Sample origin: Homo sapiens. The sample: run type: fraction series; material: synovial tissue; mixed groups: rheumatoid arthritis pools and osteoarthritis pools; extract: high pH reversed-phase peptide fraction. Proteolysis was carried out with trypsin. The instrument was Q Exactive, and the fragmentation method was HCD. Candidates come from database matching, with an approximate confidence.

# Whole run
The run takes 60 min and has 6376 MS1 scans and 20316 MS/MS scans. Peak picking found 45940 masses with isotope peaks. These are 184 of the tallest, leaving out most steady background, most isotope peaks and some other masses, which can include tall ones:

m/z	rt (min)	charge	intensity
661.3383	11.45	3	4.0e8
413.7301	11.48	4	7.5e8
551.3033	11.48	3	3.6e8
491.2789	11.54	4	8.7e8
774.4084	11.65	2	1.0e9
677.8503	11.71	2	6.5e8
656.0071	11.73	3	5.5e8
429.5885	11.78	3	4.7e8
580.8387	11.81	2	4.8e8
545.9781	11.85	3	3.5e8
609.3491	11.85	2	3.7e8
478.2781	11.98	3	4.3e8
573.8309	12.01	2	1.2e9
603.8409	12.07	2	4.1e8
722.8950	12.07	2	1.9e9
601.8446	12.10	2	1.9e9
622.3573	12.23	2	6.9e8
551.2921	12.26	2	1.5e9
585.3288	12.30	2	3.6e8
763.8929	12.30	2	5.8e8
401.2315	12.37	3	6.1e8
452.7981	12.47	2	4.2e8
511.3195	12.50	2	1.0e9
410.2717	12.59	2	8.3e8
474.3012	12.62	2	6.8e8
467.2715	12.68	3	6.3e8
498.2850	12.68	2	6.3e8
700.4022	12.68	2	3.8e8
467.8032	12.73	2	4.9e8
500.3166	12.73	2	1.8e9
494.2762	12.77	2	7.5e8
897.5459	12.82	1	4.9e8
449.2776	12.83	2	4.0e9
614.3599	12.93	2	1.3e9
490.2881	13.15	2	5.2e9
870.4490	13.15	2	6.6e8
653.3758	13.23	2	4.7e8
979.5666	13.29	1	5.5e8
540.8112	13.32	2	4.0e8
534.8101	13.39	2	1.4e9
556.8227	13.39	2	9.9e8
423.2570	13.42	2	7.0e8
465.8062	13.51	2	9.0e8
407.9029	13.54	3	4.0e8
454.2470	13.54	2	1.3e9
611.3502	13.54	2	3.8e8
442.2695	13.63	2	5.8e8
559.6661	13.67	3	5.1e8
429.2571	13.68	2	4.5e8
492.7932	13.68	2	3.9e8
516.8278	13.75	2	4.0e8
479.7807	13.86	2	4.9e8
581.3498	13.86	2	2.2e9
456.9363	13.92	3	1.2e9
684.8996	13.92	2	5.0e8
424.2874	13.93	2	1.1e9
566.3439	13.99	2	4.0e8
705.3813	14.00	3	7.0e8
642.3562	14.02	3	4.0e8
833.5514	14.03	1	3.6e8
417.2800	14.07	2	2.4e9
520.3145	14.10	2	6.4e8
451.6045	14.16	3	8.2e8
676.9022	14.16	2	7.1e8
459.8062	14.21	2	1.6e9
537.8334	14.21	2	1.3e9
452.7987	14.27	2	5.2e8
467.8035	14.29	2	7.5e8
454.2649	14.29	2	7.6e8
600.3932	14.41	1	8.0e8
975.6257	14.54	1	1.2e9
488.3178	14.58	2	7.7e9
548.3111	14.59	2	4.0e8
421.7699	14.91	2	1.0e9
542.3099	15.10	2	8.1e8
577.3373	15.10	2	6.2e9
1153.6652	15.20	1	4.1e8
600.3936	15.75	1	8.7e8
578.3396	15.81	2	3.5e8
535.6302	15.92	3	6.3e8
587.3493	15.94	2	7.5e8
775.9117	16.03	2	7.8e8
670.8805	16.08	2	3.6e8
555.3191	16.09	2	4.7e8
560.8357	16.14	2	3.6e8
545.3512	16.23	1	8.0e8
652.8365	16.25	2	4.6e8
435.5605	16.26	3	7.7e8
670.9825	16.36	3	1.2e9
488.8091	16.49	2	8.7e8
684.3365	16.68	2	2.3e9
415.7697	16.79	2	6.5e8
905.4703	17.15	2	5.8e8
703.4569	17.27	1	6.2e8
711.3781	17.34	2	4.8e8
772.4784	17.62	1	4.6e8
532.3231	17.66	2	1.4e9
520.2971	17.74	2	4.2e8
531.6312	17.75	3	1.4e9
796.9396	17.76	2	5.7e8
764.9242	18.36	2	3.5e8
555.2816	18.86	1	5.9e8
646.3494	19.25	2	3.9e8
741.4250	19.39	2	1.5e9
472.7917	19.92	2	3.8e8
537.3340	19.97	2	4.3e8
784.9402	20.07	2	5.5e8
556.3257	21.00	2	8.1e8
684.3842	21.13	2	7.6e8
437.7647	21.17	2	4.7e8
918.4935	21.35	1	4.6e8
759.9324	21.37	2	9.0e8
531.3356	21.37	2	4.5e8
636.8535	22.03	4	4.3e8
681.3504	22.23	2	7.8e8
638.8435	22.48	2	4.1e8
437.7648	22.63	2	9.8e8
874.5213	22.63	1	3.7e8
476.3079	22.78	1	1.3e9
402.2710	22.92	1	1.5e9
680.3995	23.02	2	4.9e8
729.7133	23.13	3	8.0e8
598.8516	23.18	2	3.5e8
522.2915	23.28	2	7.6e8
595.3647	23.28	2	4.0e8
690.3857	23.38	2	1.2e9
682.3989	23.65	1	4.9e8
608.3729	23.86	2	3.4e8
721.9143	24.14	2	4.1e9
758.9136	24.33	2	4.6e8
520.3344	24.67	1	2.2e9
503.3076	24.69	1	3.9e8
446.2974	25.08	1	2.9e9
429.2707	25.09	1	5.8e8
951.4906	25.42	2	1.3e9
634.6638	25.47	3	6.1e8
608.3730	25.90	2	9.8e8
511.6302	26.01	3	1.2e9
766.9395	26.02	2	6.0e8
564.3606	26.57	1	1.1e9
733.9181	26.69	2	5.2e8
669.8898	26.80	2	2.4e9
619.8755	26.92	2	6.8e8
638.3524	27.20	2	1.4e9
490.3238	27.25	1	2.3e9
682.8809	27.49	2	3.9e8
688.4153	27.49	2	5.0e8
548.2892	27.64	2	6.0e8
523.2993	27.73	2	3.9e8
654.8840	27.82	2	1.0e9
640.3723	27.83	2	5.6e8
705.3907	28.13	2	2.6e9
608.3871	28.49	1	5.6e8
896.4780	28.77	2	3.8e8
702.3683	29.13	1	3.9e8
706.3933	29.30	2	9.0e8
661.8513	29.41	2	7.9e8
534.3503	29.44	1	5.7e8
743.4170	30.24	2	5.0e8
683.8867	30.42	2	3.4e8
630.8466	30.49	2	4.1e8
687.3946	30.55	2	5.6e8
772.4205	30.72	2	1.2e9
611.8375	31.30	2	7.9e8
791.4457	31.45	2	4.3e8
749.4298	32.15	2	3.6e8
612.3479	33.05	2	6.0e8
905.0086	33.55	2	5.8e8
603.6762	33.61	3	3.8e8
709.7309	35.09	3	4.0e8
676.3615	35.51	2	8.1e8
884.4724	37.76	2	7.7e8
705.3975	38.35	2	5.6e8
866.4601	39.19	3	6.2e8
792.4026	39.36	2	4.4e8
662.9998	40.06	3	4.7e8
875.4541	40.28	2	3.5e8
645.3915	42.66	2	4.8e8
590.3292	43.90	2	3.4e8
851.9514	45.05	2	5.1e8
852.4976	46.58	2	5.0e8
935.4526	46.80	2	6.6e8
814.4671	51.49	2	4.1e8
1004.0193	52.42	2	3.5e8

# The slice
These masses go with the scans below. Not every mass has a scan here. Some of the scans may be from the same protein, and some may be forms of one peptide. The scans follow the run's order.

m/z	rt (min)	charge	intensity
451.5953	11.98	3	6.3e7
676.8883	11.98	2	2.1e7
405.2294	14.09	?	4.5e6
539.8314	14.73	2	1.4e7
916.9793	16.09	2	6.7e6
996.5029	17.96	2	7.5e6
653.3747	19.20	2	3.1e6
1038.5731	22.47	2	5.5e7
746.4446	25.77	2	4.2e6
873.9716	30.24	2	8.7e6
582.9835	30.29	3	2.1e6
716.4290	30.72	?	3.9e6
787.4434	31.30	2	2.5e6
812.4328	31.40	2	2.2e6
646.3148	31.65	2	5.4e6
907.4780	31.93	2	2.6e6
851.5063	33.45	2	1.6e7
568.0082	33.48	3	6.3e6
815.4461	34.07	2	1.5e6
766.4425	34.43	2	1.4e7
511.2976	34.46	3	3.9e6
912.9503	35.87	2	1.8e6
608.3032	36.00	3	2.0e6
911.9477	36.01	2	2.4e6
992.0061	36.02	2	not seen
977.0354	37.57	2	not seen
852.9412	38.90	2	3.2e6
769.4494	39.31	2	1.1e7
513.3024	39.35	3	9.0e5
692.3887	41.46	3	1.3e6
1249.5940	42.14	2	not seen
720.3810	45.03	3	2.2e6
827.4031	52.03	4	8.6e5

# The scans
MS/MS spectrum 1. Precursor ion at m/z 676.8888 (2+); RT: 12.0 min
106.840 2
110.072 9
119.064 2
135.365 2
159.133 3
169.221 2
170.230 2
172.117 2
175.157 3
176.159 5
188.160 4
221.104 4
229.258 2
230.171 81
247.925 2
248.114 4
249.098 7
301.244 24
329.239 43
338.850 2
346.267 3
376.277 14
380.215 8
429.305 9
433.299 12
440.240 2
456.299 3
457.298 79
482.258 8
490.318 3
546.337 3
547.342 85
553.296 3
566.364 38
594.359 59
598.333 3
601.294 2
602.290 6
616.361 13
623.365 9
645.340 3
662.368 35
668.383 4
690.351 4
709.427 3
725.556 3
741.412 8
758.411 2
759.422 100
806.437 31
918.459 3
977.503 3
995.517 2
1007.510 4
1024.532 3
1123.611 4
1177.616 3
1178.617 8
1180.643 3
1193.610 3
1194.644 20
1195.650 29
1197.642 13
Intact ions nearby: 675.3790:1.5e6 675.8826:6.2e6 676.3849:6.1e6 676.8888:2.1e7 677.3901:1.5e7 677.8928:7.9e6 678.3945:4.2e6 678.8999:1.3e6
Best hit: [+229.1629]-VQHPN[+0.9840]GNK[+229.1629] (prob. 99%)
Protein: Immunoglobulin heavy constant mu (IGHM, P01871) (or a close relative)
Assigned peaks: 376.28 -> y1, 490.32 -> y2, 547.34 -> y3, 662.37 -> y4, 759.42 -> y5, 380.22 -> y5(2+), 1024.53 -> y7, 329.24 -> b1, 457.30 -> b2, 594.36 -> b3, 806.44 -> b5, 977.50 -> b7, 645.34 -> y4-NH3, 1007.51 -> y7-NH3, 301.24 -> a1, 429.31 -> a2, 566.36 -> a3, 668.38 -> prec-NH3(2+), 110.07 -> imm H, 230.17 -> whole tag

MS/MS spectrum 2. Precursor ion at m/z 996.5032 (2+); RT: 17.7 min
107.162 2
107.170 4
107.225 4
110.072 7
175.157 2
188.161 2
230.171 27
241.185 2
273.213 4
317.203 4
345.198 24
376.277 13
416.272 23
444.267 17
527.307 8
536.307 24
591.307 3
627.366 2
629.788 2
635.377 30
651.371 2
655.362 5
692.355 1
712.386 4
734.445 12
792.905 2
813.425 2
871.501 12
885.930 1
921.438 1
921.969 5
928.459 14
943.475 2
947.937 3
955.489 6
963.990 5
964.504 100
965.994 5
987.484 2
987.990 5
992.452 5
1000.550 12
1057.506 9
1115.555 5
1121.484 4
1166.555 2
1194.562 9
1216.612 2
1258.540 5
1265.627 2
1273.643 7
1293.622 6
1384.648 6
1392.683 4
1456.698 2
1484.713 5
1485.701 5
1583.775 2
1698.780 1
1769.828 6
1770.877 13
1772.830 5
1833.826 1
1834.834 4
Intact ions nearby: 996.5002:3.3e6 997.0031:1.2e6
Best hit: [+229.1629]-DVM[+15.9949]QGTDEHVVC[+57.0215]K[+229.1629] (prob. 99%)
Protein: Immunoglobulin heavy constant mu (IGHM, P01871)
Assigned peaks: 376.28 -> y1, 536.31 -> y2, 635.38 -> y3, 734.45 -> y4, 871.50 -> y5, 1000.55 -> y6, 1115.56 -> y7, 1216.61 -> y8, 1273.64 -> y9, 345.20 -> b1, 444.27 -> b2, 591.31 -> b3, 992.45 -> b7, 1121.48 -> b8, 1258.54 -> b9, 629.79 -> b9(2+), 1456.70 -> b11, 692.36 -> y10-H2O(2+), 527.31 -> b3-CH4SO, 655.36 -> b4-CH4SO, 712.39 -> b5-CH4SO, 928.46 -> b7-CH4SO, 1057.51 -> b8-CH4SO, 1194.56 -> b9-CH4SO, 1293.62 -> b10-CH4SO, 317.20 -> a1, 416.27 -> a2, 964.50 -> prec-CH4SO(2+), 987.48 -> prec-H2O(2+), 987.99 -> prec-NH3(2+), 110.07 -> imm H, 230.17 -> whole tag

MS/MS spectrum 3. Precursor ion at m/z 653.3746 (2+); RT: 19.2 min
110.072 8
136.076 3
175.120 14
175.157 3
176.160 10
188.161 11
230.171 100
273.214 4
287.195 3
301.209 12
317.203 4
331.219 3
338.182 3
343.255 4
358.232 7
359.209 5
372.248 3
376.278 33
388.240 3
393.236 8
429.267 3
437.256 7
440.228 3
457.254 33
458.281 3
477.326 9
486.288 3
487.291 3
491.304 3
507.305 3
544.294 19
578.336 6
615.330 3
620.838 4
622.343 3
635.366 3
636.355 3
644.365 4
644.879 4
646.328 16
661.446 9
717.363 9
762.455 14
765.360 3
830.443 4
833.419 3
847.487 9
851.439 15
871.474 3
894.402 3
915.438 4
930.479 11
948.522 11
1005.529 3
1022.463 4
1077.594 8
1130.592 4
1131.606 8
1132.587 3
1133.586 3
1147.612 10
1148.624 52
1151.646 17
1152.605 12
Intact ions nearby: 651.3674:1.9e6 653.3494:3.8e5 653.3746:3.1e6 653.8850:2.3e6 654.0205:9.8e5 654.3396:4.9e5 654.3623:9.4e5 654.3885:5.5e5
Best hit: [+229.1629]-AAGDALSDK[+229.1629] (prob. 99%)
Protein: Nebulin (NEB, P20929)
Assigned peaks: 376.28 -> y1, 491.30 -> y2, 578.34 -> y3, 762.46 -> y5, 301.21 -> b1, 372.25 -> b2, 429.27 -> b3, 544.29 -> b4, 615.33 -> b5, 930.48 -> b8, 273.21 -> a1, 644.37 -> prec-H2O(2+), 230.17 -> whole tag

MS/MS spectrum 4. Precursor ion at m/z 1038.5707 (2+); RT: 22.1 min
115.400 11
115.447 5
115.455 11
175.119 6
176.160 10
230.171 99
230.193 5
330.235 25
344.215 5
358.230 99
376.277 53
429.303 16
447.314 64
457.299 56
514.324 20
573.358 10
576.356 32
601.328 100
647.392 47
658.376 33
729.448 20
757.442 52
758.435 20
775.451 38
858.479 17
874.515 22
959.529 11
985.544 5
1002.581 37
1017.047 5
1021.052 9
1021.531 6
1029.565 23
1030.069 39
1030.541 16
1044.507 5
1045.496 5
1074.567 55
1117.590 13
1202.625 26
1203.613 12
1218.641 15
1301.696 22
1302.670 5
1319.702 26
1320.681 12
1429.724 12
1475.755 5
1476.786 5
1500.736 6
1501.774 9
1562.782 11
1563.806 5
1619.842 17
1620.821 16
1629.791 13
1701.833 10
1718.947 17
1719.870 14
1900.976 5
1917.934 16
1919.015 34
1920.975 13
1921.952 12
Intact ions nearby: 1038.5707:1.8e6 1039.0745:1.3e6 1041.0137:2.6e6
Best hit: [+229.1629]-QVGSGVTTDQVQAEAK[+229.1629] (prob. 99%)
Protein: Immunoglobulin heavy constant mu (IGHM, P01871) (or a close relative)
Assigned peaks: 376.28 -> y1, 447.31 -> y2, 576.36 -> y3, 647.39 -> y4, 775.45 -> y5, 874.52 -> y6, 1002.58 -> y7, 1117.59 -> y8, 1218.64 -> y9, 1319.70 -> y10, 1619.84 -> y14, 358.23 -> b1, 457.30 -> b2, 514.32 -> b3, 658.38 -> b5, 757.44 -> b6, 858.48 -> b7, 959.53 -> b8, 1074.57 -> b9, 1202.63 -> b10, 1301.70 -> b11, 758.44 -> y5-NH3, 985.54 -> y7-NH3, 601.33 -> y9-NH3(2+), 1302.67 -> y10-NH3, 330.24 -> a1, 429.30 -> a2, 729.45 -> a6, 1029.57 -> prec-H2O(2+), 1030.07 -> prec-NH3(2+), 230.17 -> whole tag

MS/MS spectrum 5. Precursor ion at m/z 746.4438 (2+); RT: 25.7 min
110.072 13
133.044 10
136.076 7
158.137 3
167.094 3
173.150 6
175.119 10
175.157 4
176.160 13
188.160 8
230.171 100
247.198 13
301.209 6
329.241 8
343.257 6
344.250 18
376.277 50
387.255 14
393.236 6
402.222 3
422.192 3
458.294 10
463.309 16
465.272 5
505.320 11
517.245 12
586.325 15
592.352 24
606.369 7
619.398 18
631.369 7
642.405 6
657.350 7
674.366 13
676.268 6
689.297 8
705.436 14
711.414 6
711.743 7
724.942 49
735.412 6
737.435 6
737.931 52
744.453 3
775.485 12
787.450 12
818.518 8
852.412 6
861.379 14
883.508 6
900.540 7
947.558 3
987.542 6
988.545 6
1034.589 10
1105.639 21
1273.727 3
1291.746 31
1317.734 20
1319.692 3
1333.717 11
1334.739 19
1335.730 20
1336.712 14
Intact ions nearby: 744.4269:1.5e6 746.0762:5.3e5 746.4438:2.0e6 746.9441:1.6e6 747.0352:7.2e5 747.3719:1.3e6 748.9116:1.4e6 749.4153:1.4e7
Best hit: [+229.1629]-R[+0.9840]ASEIISEK[+229.1629] (prob. 90%)
Protein: Nebulin (NEB, P20929)
Assigned peaks: 376.28 -> y1, 505.32 -> y2, 592.35 -> y3, 705.44 -> y4, 818.52 -> y5, 947.56 -> y6, 1034.59 -> y7, 1105.64 -> y8, 387.26 -> b1, 458.29 -> b2, 674.37 -> b4, 787.45 -> b5, 900.54 -> b6, 465.27 -> y6-H2O(2+), 657.35 -> b4-NH3, 883.51 -> b6-NH3, 737.44 -> prec-H2O(2+), 737.93 -> prec-NH3(2+), 230.17 -> whole tag

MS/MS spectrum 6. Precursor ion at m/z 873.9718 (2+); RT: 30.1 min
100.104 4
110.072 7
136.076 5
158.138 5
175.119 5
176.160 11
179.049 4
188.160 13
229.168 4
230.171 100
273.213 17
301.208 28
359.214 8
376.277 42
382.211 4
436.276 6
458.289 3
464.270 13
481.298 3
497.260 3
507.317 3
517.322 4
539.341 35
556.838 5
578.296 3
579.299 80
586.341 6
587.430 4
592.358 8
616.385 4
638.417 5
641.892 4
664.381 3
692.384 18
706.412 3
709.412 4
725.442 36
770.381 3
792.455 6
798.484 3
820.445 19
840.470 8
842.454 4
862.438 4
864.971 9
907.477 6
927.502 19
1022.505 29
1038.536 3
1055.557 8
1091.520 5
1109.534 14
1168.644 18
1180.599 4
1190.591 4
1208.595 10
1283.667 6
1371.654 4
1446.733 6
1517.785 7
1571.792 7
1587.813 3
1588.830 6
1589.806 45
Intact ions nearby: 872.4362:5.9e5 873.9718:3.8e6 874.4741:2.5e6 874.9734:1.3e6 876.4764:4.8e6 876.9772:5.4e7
Best hit: [+229.1629]-AYDLQSDSVYK[+229.1629] (prob. 99%)
Protein: Nebulin (NEB, P20929)
Assigned peaks: 376.28 -> y1, 539.34 -> y2, 638.42 -> y3, 725.44 -> y4, 840.47 -> y5, 927.50 -> y6, 1055.56 -> y7, 1168.64 -> y8, 1283.67 -> y9, 1446.73 -> y10, 301.21 -> b1, 464.27 -> b2, 579.30 -> b3, 692.38 -> b4, 820.45 -> b5, 907.48 -> b6, 1022.51 -> b7, 1109.53 -> b8, 1208.60 -> b9, 1371.65 -> b10, 1038.54 -> y7-NH3, 1091.52 -> b8-H2O, 1190.59 -> b9-H2O, 273.21 -> a1, 436.28 -> a2, 864.97 -> prec-H2O(2+), 136.08 -> imm Y, 230.17 -> whole tag

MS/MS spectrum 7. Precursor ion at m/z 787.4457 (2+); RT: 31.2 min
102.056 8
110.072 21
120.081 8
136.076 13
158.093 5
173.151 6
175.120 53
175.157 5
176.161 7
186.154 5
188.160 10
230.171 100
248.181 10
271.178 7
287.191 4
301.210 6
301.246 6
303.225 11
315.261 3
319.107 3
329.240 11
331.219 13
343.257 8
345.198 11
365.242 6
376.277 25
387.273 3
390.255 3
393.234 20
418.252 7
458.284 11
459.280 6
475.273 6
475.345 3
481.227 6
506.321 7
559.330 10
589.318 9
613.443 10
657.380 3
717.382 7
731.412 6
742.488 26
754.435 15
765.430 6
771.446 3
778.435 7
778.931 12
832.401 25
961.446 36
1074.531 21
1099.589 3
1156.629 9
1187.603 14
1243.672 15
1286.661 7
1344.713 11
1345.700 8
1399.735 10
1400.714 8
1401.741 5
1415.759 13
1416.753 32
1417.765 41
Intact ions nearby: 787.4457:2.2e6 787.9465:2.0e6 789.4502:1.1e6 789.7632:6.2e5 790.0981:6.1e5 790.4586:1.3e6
Best hit: [+229.1629]-TSGNQDEILVIR (prob. 99%)
Protein: Dynamin-1 (DNM1, Q05193)
Assigned peaks: 175.12 -> y1, 387.27 -> y3, 613.44 -> y5, 742.49 -> y6, 1156.63 -> y10, 1243.67 -> y11, 331.22 -> b1, 418.25 -> b2, 475.27 -> b3, 589.32 -> b4, 717.38 -> b5, 832.40 -> b6, 961.45 -> b7, 1074.53 -> b8, 1187.60 -> b9, 158.09 -> y1-NH3, 271.18 -> y2-NH3, 303.23 -> a1, 390.26 -> a2, 778.44 -> prec-H2O(2+), 778.93 -> prec-NH3(2+), 102.06 -> imm E, 230.17 -> whole tag

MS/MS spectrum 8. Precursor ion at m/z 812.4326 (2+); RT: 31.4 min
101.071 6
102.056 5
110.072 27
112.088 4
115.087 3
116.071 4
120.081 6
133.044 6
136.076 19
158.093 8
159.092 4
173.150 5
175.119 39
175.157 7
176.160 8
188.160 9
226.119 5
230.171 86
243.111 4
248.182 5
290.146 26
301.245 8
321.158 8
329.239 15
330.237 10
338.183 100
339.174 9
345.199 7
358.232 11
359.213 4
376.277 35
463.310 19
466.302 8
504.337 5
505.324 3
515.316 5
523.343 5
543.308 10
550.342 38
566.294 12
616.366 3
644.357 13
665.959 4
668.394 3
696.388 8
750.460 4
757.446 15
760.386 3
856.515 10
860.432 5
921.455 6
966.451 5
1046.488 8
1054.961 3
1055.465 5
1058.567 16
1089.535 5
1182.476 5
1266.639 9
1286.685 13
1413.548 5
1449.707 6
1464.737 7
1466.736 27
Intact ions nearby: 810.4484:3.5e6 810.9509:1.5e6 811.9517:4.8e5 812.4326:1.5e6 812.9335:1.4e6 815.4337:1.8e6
Best hit: [+229.1629]-QGQTLVSDIDYR (prob. 99%)
Protein: Nebulin (NEB, P20929)
Assigned peaks: 175.12 -> y1, 338.18 -> y2, 566.29 -> y4, 1266.64 -> y11, 358.23 -> b1, 543.31 -> b3, 644.36 -> b4, 757.45 -> b5, 856.52 -> b6, 1058.57 -> b8, 1286.69 -> b10, 158.09 -> y1-NH3, 321.16 -> y2-NH3, 330.24 -> a1, 515.32 -> a3, 616.37 -> a4, 101.07 -> imm Q, 112.09 -> imm R-NH3, 136.08 -> imm Y, 230.17 -> whole tag

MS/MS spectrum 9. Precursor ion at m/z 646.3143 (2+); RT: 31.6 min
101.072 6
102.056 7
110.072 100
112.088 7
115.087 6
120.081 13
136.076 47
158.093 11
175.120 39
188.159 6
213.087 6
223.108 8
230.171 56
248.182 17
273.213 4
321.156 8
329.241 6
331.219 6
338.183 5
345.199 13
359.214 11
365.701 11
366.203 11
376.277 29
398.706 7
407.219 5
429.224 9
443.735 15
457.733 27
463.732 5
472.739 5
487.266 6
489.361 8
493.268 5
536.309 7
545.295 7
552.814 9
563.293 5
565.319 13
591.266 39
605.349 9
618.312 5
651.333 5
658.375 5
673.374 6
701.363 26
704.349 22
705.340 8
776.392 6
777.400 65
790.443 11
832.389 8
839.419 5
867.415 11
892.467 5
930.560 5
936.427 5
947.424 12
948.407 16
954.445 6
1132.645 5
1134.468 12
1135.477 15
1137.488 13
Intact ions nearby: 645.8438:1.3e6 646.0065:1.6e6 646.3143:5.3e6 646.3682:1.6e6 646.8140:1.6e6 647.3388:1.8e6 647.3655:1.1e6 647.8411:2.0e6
Best hit: [+229.1629]-DMDLYSYR (prob. 99%)
Protein: Methylmalonate-semialdehyde/malonate-semialdehyde dehydrogenase [acylating], mitochondrial (ALDH6A1, Q02252)
Assigned peaks: 175.12 -> y1, 338.18 -> y2, 701.36 -> y5, 947.42 -> y7, 345.20 -> b1, 591.27 -> b3, 704.35 -> b4, 867.42 -> b5, 954.45 -> b6, 158.09 -> y1-NH3, 321.16 -> y2-NH3, 936.43 -> b6-H2O, 839.42 -> a5, 112.09 -> imm R-NH3, 136.08 -> imm Y, 230.17 -> whole tag

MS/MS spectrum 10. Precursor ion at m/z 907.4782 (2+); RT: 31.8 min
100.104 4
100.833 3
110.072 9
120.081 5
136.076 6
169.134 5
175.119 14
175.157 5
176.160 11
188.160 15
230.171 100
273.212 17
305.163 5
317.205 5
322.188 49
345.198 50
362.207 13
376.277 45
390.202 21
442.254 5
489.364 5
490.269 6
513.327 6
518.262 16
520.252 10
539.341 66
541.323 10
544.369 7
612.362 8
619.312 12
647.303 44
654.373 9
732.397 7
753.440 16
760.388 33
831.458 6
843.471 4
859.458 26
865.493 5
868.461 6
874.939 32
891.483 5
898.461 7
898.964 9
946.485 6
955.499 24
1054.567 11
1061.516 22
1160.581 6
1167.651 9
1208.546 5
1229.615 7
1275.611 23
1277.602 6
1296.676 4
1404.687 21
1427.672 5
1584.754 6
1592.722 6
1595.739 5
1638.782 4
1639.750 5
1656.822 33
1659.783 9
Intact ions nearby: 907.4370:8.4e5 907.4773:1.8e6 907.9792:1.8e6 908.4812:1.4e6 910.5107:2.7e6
Best hit: [+229.1629]-C[+57.0215]QELVSDVDYK[+229.1629] (prob. 99%)
Protein: Nebulin (NEB, P20929)
Assigned peaks: 376.28 -> y1, 539.34 -> y2, 654.37 -> y3, 753.44 -> y4, 868.46 -> y5, 955.50 -> y6, 1054.57 -> y7, 1167.65 -> y8, 1296.68 -> y9, 390.20 -> b1, 518.26 -> b2, 647.30 -> b3, 760.39 -> b4, 859.46 -> b5, 946.49 -> b6, 1061.52 -> b7, 1160.58 -> b8, 1275.61 -> b9, 362.21 -> a1, 490.27 -> a2, 619.31 -> a3, 732.40 -> a4, 831.46 -> a5, 898.46 -> prec-H2O(2+), 898.96 -> prec-NH3(2+), 136.08 -> imm Y, 230.17 -> whole tag

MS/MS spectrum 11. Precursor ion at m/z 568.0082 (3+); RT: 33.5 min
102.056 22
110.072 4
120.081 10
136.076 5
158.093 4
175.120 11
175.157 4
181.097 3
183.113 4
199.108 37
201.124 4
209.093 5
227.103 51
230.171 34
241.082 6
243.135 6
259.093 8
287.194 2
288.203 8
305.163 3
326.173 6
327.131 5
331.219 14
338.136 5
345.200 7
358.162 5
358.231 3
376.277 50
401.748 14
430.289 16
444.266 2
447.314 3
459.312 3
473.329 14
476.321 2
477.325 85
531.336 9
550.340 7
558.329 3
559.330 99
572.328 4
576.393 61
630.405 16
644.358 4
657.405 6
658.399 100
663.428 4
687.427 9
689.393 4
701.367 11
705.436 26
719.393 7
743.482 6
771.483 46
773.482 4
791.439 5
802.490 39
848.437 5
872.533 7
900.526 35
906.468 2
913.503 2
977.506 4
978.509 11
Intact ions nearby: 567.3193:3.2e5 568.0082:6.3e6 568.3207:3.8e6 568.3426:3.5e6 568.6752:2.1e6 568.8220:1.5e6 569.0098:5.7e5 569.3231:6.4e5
Best hit: [+229.1629]-TVEVLEPEVTK[+229.1629] (prob. 99%)
Protein: Cytoplasmic FMR1-interacting protein 1 (CYFIP1, Q7L576) (or a close relative)
Assigned peaks: 376.28 -> y1, 477.33 -> y2, 576.39 -> y3, 705.44 -> y4, 802.49 -> y5, 401.75 -> y5(2+), 331.22 -> b1, 430.29 -> b2, 559.33 -> b3, 658.40 -> b4, 771.48 -> b5, 900.53 -> b6, 459.31 -> y2-H2O, 687.43 -> y4-H2O, 531.34 -> a3, 630.41 -> a4, 872.53 -> a6, 183.11 -> VT-H2O internal, 199.11 -> EP-CO internal, 201.12 -> VT internal, 209.09 -> EP-H2O internal, 227.10 -> EP internal, 243.14 -> LE internal, 326.17 -> PEV internal, 102.06 -> imm E, 230.17 -> whole tag

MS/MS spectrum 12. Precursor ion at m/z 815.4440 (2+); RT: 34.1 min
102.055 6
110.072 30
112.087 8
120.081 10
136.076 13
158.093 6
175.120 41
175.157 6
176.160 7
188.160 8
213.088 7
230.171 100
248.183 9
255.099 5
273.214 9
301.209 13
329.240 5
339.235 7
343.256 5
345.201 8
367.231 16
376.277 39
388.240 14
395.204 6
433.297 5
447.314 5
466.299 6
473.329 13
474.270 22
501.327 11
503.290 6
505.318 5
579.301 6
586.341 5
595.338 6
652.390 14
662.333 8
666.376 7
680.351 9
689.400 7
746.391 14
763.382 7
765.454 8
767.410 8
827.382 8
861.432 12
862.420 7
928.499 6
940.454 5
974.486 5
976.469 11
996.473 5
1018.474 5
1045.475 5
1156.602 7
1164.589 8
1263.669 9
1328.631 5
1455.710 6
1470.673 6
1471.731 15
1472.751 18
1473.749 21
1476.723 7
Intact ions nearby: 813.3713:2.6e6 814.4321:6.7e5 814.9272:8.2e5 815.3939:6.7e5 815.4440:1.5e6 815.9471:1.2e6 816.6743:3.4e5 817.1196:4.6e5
Best hit: [+229.1629]-HVEAVYIDIADR (prob. 99%)
Protein: Phosphatidylinositol transfer protein alpha isoform (PITPNA, Q00169)
Assigned peaks: 175.12 -> y1, 474.27 -> y4, 1164.59 -> y10, 1263.67 -> y11, 367.23 -> b1, 466.30 -> b2, 595.34 -> b3, 666.38 -> b4, 765.45 -> b5, 928.50 -> b6, 1156.60 -> b8, 158.09 -> y1-NH3, 339.24 -> a1, 102.06 -> imm E, 110.07 -> imm H, 112.09 -> imm R-NH3, 136.08 -> imm Y, 230.17 -> whole tag

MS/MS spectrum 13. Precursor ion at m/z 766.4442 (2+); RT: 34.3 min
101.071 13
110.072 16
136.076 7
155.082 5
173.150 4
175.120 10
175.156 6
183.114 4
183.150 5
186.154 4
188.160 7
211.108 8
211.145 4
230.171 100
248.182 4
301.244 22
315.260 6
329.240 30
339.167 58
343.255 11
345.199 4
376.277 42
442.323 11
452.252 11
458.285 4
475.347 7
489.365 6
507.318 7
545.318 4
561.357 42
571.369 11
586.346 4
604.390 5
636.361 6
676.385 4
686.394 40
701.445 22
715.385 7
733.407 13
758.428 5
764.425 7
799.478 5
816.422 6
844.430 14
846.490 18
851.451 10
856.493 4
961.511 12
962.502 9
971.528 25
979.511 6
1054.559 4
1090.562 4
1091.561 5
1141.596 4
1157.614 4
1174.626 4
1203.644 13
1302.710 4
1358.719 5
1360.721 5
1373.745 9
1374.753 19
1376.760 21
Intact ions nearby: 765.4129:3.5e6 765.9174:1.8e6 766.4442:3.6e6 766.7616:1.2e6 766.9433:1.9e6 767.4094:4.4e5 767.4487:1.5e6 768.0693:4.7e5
Best hit: [+229.1629]-VLEDLGDGQK[+229.1629] (prob. 99%)
Protein: Plastin-3 (PLS3, P13797)
Assigned peaks: 376.28 -> y1, 561.36 -> y3, 676.39 -> y4, 733.41 -> y5, 846.49 -> y6, 961.51 -> y7, 1090.56 -> y8, 1203.64 -> y9, 329.24 -> b1, 442.32 -> b2, 571.37 -> b3, 686.39 -> b4, 799.48 -> b5, 856.49 -> b6, 971.53 -> b7, 301.24 -> a1, 101.07 -> imm Q, 230.17 -> whole tag, 1091.56 -> y8+i

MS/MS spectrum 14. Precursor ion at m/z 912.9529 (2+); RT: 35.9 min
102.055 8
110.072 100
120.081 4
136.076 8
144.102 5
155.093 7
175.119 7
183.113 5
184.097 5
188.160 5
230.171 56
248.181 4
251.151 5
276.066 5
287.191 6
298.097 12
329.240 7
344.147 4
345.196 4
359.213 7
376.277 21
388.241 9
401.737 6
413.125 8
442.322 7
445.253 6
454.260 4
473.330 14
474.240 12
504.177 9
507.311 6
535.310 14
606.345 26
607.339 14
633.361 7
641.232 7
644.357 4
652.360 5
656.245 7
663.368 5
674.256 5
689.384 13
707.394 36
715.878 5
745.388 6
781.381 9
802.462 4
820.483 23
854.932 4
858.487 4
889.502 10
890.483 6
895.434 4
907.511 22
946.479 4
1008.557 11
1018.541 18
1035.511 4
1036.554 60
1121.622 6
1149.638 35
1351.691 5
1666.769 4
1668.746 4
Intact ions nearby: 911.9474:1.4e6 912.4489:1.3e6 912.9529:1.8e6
Best hit: [+229.1629]-EDWQTWDC[+57.0215]PK[+229.1629] isolated at M+2 (prob. 80%)
Protein: Prolyl endopeptidase FAP (FAP, Q12884), if the peptide is right
Assigned peaks: 376.28 -> y1, 473.33 -> y2, 633.36 -> y3, 1035.51 -> y6, 359.21 -> b1, 474.24 -> b2, 102.06 -> imm E, 230.17 -> whole tag

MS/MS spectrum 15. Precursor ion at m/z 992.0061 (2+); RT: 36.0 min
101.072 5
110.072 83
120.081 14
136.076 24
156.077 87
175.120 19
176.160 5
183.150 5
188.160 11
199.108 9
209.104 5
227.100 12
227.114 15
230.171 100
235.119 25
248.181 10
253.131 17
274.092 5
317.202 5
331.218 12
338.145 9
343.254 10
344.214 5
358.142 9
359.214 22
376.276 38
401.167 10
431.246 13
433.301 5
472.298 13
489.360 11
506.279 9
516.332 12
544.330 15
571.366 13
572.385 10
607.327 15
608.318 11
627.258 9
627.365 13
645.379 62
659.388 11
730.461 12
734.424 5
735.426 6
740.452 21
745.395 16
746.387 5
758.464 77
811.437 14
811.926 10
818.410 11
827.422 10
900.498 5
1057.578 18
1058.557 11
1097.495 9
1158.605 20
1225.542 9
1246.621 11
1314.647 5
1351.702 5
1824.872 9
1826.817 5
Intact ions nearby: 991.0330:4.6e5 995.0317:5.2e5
Best hit: [+229.1629]-SNITIPSDTPEMLQAH (prob. 99%)
Protein: Nebulin (NEB, P20929)
Assigned peaks: 156.08 -> y1, 227.11 -> y2, 317.20 -> b1, 431.25 -> b2, 544.33 -> b3, 645.38 -> b4, 758.46 -> b5, 1057.58 -> b8, 209.10 -> y2-H2O, 338.15 -> y3-NH3, 627.37 -> b4-H2O, 740.45 -> b5-H2O, 516.33 -> a3, 199.11 -> TP internal, 358.14 -> PEM internal, 401.17 -> PSDT internal, 101.07 -> imm Q, 110.07 -> imm H, 230.17 -> whole tag

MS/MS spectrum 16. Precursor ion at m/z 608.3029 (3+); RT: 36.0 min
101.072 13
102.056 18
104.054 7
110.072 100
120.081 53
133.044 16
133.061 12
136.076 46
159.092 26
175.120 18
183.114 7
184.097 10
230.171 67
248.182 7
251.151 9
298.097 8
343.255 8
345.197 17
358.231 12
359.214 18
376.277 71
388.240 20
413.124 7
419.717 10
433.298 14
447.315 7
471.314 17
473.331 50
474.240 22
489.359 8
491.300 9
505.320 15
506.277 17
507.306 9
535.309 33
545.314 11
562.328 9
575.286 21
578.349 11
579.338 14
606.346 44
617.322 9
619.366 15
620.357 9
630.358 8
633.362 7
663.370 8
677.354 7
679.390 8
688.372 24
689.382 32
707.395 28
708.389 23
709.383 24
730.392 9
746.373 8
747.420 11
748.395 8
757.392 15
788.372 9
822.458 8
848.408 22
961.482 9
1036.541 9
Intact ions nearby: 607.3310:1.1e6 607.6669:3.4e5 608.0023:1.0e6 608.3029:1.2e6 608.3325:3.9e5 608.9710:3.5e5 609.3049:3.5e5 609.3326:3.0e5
Best hit: [+229.1629]-EDWQTWDC[+57.0215]PK[+229.1629] (prob. 99%)
Protein: Prolyl endopeptidase FAP (FAP, Q12884)
Assigned peaks: 376.28 -> y1, 473.33 -> y2, 633.36 -> y3, 748.40 -> y4, 359.21 -> b1, 474.24 -> b2, 788.37 -> b4, 101.07 -> imm Q, 102.06 -> imm E, 133.04 -> imm C(cam), 159.09 -> imm W, 230.17 -> whole tag

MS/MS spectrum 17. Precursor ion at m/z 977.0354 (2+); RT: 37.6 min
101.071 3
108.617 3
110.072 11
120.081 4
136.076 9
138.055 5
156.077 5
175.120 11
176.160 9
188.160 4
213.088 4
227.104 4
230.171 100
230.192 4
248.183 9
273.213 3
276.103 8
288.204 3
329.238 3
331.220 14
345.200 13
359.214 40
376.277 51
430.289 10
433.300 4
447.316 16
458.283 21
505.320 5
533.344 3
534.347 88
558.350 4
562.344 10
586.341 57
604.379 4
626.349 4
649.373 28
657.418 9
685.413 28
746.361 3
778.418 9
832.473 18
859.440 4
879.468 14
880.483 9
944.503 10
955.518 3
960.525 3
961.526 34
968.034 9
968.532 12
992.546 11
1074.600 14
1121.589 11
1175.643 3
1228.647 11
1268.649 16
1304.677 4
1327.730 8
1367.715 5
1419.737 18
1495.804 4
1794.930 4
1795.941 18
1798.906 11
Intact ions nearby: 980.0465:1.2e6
Best hit: no reliable match
Part of the spectrum fits: [+229.1629]-EVQVFEITENSAK[+229.1629], 2+, precursor 976.54. Ions: 376.28 -> y1, 447.32 -> y2, 458.28 -> b2, 534.35 -> y3, 586.34 -> b3, 685.41 -> b4, 832.47 -> b5, 1074.60 -> b7, 1175.64 -> b8

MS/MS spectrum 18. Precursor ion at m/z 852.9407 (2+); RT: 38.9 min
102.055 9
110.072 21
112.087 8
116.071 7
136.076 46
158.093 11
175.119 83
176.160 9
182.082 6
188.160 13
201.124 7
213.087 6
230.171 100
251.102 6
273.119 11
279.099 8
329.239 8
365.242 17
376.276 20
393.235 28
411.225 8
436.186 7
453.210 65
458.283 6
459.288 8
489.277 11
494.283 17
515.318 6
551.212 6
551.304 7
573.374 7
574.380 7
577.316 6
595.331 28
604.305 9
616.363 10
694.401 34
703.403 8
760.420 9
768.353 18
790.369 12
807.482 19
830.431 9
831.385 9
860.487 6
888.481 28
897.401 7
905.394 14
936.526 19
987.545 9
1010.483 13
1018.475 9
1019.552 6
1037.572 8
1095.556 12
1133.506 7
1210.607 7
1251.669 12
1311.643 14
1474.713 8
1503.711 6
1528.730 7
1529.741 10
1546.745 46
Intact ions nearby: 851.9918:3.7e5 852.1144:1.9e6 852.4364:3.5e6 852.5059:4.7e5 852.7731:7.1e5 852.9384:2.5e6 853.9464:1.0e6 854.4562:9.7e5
Best hit: [+229.1629]-YTTVLETVDYDR isolated at M+1 (prob. 99%)
Protein: Nebulin (NEB, P20929)
Assigned peaks: 175.12 -> y1, 453.21 -> y3, 768.35 -> y6, 897.40 -> y7, 1010.48 -> y8, 1210.61 -> y10, 1311.64 -> y11, 393.24 -> b1, 494.28 -> b2, 595.33 -> b3, 694.40 -> b4, 807.48 -> b5, 936.53 -> b6, 1037.57 -> b7, 1251.67 -> b9, 158.09 -> y1-NH3, 273.12 -> y2-NH3, 436.19 -> y3-NH3, 551.21 -> y4-NH3, 577.32 -> b3-H2O, 365.24 -> a1, 201.12 -> TV internal, 251.10 -> DY-CO internal, 279.10 -> DY internal, 102.06 -> imm E, 112.09 -> imm R-NH3, 136.08 -> imm Y, 230.17 -> whole tag

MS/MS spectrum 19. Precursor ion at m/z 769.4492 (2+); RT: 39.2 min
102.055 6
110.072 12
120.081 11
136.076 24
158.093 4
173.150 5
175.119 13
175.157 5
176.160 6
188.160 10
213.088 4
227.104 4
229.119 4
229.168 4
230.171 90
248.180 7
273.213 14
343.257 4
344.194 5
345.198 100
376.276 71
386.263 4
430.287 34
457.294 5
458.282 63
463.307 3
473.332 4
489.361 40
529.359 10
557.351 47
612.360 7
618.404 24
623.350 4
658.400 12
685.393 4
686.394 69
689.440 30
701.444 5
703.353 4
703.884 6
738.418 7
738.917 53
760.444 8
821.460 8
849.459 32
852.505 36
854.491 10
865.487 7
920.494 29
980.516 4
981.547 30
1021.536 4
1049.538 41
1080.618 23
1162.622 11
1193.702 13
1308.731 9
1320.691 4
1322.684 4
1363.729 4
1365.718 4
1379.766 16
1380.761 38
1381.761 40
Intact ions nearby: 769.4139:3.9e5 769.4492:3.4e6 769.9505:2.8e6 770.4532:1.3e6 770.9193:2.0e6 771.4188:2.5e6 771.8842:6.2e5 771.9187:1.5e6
Best hit: [+229.1629]-DIVEYAELK[+229.1629] (prob. 99%)
Protein: Cytoplasmic FMR1-interacting protein 1 (CYFIP1, Q7L576)
Assigned peaks: 376.28 -> y1, 489.36 -> y2, 618.40 -> y3, 689.44 -> y4, 852.51 -> y5, 981.55 -> y6, 1080.62 -> y7, 1193.70 -> y8, 345.20 -> b1, 458.28 -> b2, 557.35 -> b3, 686.39 -> b4, 849.46 -> b5, 920.49 -> b6, 1049.54 -> b7, 1162.62 -> b8, 430.29 -> a2, 529.36 -> a3, 658.40 -> a4, 821.46 -> a5, 1021.54 -> a7, 760.44 -> prec-H2O(2+), 229.12 -> VE internal, 102.06 -> imm E, 136.08 -> imm Y, 230.17 -> whole tag

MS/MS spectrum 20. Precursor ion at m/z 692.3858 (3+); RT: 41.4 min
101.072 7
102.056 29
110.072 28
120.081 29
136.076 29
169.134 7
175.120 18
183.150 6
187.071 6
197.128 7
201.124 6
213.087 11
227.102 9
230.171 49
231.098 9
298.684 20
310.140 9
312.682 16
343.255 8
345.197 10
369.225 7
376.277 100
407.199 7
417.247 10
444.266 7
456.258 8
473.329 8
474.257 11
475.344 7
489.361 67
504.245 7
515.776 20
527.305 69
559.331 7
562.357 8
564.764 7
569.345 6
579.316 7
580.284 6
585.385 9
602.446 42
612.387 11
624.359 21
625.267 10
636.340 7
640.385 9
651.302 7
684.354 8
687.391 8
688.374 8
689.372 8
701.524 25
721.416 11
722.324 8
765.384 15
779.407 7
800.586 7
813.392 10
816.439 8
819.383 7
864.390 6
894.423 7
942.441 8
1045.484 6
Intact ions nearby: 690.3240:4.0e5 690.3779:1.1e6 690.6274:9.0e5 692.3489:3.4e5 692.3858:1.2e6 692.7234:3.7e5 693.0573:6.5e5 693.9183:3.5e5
Best hit: no peptide assigned

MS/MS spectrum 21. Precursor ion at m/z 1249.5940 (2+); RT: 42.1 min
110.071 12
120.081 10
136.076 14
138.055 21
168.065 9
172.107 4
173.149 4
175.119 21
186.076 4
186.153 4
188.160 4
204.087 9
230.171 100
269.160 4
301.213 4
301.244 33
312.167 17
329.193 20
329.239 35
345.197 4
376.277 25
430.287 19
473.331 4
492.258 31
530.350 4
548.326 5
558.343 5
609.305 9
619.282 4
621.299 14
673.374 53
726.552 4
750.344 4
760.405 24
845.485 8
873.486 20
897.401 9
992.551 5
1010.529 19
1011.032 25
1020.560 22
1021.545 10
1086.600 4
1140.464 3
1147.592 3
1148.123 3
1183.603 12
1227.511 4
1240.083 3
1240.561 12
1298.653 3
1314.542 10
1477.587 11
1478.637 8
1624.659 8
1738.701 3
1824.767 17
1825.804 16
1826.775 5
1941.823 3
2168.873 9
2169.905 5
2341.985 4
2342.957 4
Best hit: [+229.1629]-VTQDSLFYSSNEFEEYPGR isolated at M+1 (prob. 98%)
Protein: Prolyl endopeptidase FAP (FAP, Q12884)
Assigned peaks: 175.12 -> y1, 329.19 -> y3, 492.26 -> y4, 621.30 -> y5, 750.34 -> y6, 897.40 -> y7, 1227.51 -> y10, 1314.54 -> y11, 329.24 -> b1, 430.29 -> b2, 558.34 -> b3, 673.37 -> b4, 760.41 -> b5, 873.49 -> b6, 1020.56 -> b7, 1183.60 -> b8, 312.17 -> y3-NH3, 301.24 -> a1, 530.35 -> a3, 1240.08 -> prec-H2O(2+), 1240.56 -> prec-NH3(2+), 120.08 -> imm F, 136.08 -> imm Y, 230.17 -> whole tag

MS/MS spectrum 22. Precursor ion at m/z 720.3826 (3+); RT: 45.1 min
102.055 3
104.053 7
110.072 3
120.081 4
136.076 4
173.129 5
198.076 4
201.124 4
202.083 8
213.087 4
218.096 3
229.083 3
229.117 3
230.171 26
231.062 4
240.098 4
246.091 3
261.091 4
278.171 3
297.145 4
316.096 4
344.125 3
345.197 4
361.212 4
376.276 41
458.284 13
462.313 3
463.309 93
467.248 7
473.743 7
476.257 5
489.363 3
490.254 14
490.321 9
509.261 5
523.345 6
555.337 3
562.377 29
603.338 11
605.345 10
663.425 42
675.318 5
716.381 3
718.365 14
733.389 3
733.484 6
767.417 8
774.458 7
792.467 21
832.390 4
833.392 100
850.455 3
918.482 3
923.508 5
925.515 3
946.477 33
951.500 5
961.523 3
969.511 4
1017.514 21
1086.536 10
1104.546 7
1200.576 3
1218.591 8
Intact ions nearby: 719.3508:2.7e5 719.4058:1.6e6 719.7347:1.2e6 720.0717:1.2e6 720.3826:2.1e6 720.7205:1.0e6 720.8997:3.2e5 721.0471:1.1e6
Best hit: [+229.1629]-MEIN[+0.9840]DLASNM[+15.9949]ETVSK[+229.1629] isolated at M+2 (prob. 90%)
Protein: Myosin-4 (MYH4, Q9Y623)
Assigned peaks: 376.28 -> y1, 463.31 -> y2, 562.38 -> y3, 663.43 -> y4, 792.47 -> y5, 361.21 -> b1, 490.25 -> b2, 603.34 -> b3, 718.37 -> b4, 833.39 -> b5, 946.48 -> b6, 1017.51 -> b7, 1104.55 -> b8, 1218.59 -> b9, 774.46 -> y5-H2O, 1086.54 -> b8-H2O, 1200.58 -> b9-H2O, 918.48 -> a6, 173.13 -> TV-CO internal, 201.12 -> TV internal, 202.08 -> SN internal, 229.12 -> IN[+0.9840] internal, 231.06 -> N[+0.9840]D internal, 102.06 -> imm E, 104.05 -> imm M, 230.17 -> whole tag

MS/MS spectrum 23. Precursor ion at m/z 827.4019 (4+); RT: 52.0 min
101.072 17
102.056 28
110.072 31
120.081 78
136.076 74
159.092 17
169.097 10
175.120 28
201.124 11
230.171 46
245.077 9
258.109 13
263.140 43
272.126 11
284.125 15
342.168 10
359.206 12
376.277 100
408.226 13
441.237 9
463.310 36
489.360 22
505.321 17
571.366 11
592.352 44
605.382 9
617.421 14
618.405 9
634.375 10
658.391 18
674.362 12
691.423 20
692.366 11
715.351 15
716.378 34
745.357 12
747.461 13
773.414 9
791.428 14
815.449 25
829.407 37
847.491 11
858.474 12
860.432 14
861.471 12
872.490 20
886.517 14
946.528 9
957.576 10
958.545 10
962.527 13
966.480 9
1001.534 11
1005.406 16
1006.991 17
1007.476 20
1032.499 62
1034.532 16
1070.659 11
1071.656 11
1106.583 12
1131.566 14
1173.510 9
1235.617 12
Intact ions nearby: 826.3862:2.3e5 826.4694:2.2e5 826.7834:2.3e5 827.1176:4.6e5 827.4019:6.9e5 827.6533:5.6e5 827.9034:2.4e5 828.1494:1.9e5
Best hit: [+229.1629]-FWEVISDEHGIDPSGNYVGDSDLQLER (prob. 99%)
Protein: Tubulin beta-3 chain (TUBB3, Q13509)
Assigned peaks: 175.12 -> y1, 658.39 -> y5, 773.41 -> y6, 1032.50 -> y9, 1131.57 -> y10, 692.37 -> b3, 791.43 -> b4, 1106.58 -> b7, 1235.62 -> b8, 715.35 -> b10(2+), 829.41 -> b12(2+), 1006.99 -> b16(2+), 674.36 -> b3-H2O, 886.52 -> b5-H2O, 272.13 -> VGD internal, 101.07 -> imm Q, 102.06 -> imm E, 110.07 -> imm H, 120.08 -> imm F, 136.08 -> imm Y, 159.09 -> imm W, 230.17 -> whole tag

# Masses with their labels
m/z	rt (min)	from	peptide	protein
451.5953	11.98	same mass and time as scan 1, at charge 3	[+229.1629]-VQHPN[+0.9840]GNK[+229.1629]	IGHM (or a close relative)
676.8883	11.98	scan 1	[+229.1629]-VQHPN[+0.9840]GNK[+229.1629]	IGHM (or a close relative)
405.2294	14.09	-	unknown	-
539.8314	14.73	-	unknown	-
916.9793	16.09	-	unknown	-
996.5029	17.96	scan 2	[+229.1629]-DVM[+15.9949]QGTDEHVVC[+57.0215]K[+229.1629]	IGHM
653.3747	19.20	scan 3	[+229.1629]-AAGDALSDK[+229.1629]	NEB
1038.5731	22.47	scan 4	[+229.1629]-QVGSGVTTDQVQAEAK[+229.1629]	IGHM (or a close relative)
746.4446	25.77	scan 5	[+229.1629]-R[+0.9840]ASEIISEK[+229.1629]	NEB
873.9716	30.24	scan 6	[+229.1629]-AYDLQSDSVYK[+229.1629]	NEB
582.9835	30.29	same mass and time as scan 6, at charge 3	[+229.1629]-AYDLQSDSVYK[+229.1629]	NEB
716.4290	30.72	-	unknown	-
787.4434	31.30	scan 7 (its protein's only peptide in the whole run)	[+229.1629]-TSGNQDEILVIR	DNM1 (rests on one peptide)
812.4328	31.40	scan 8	[+229.1629]-QGQTLVSDIDYR	NEB
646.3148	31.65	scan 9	[+229.1629]-DMDLYSYR	ALDH6A1
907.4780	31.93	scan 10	[+229.1629]-C[+57.0215]QELVSDVDYK[+229.1629]	NEB
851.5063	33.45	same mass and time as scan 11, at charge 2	[+229.1629]-TVEVLEPEVTK[+229.1629]	CYFIP1 (or a close relative)
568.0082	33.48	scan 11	[+229.1629]-TVEVLEPEVTK[+229.1629]	CYFIP1 (or a close relative)
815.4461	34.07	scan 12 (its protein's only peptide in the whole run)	[+229.1629]-HVEAVYIDIADR	PITPNA (rests on one peptide)
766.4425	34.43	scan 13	[+229.1629]-VLEDLGDGQK[+229.1629]	PLS3
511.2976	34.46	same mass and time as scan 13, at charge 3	[+229.1629]-VLEDLGDGQK[+229.1629]	PLS3
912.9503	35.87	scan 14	[+229.1629]-EDWQTWDC[+57.0215]PK[+229.1629] isolated at M+2 (uncertain)	FAP, if the peptide is right
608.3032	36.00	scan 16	[+229.1629]-EDWQTWDC[+57.0215]PK[+229.1629]	FAP
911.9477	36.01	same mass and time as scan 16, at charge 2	[+229.1629]-EDWQTWDC[+57.0215]PK[+229.1629]	FAP
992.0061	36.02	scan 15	[+229.1629]-SNITIPSDTPEMLQAH	NEB
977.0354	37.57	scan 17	unknown	-
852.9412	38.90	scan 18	[+229.1629]-YTTVLETVDYDR isolated at M+1	NEB
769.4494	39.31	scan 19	[+229.1629]-DIVEYAELK[+229.1629]	CYFIP1
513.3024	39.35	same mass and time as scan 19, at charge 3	[+229.1629]-DIVEYAELK[+229.1629]	CYFIP1
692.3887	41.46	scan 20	unknown	-
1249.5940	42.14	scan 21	[+229.1629]-VTQDSLFYSSNEFEEYPGR isolated at M+1	FAP
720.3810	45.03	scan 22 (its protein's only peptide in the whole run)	[+229.1629]-MEIN[+0.9840]DLASNM[+15.9949]ETVSK[+229.1629] isolated at M+2	MYH4 (rests on one peptide)
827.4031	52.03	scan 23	[+229.1629]-FWEVISDEHGIDPSGNYVGDSDLQLER	TUBB3

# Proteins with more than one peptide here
- Scans 1, 2 and 4: 3 peptides of Immunoglobulin heavy constant mu (IGHM, P01871). These scans cover residues 77-97 and 154-169 of its 474 residues. 2 of the peptides could also come from a close relative.
- Scans 3, 5, 6, 8, 10, 15 and 18: 7 peptides of Nebulin (NEB, P20929). These scans cover residues 377-385, 2372-2382, 2437-2445, 4104-4114, 4190-4205, 6014-6025 and 6381-6392 of its 8525 residues.
- Scans 11 and 19: 2 peptides of Cytoplasmic FMR1-interacting protein 1 (CYFIP1, Q7L576). These scans cover residues 111-121 and 982-990 of its 1253 residues. 1 of the peptides could also come from a close relative.
- Scans 16 and 21: 2 peptides of Prolyl endopeptidase FAP (FAP, Q12884). These scans cover residues 325-334 and 403-421 of its 760 residues. Scan 14 may belong here too.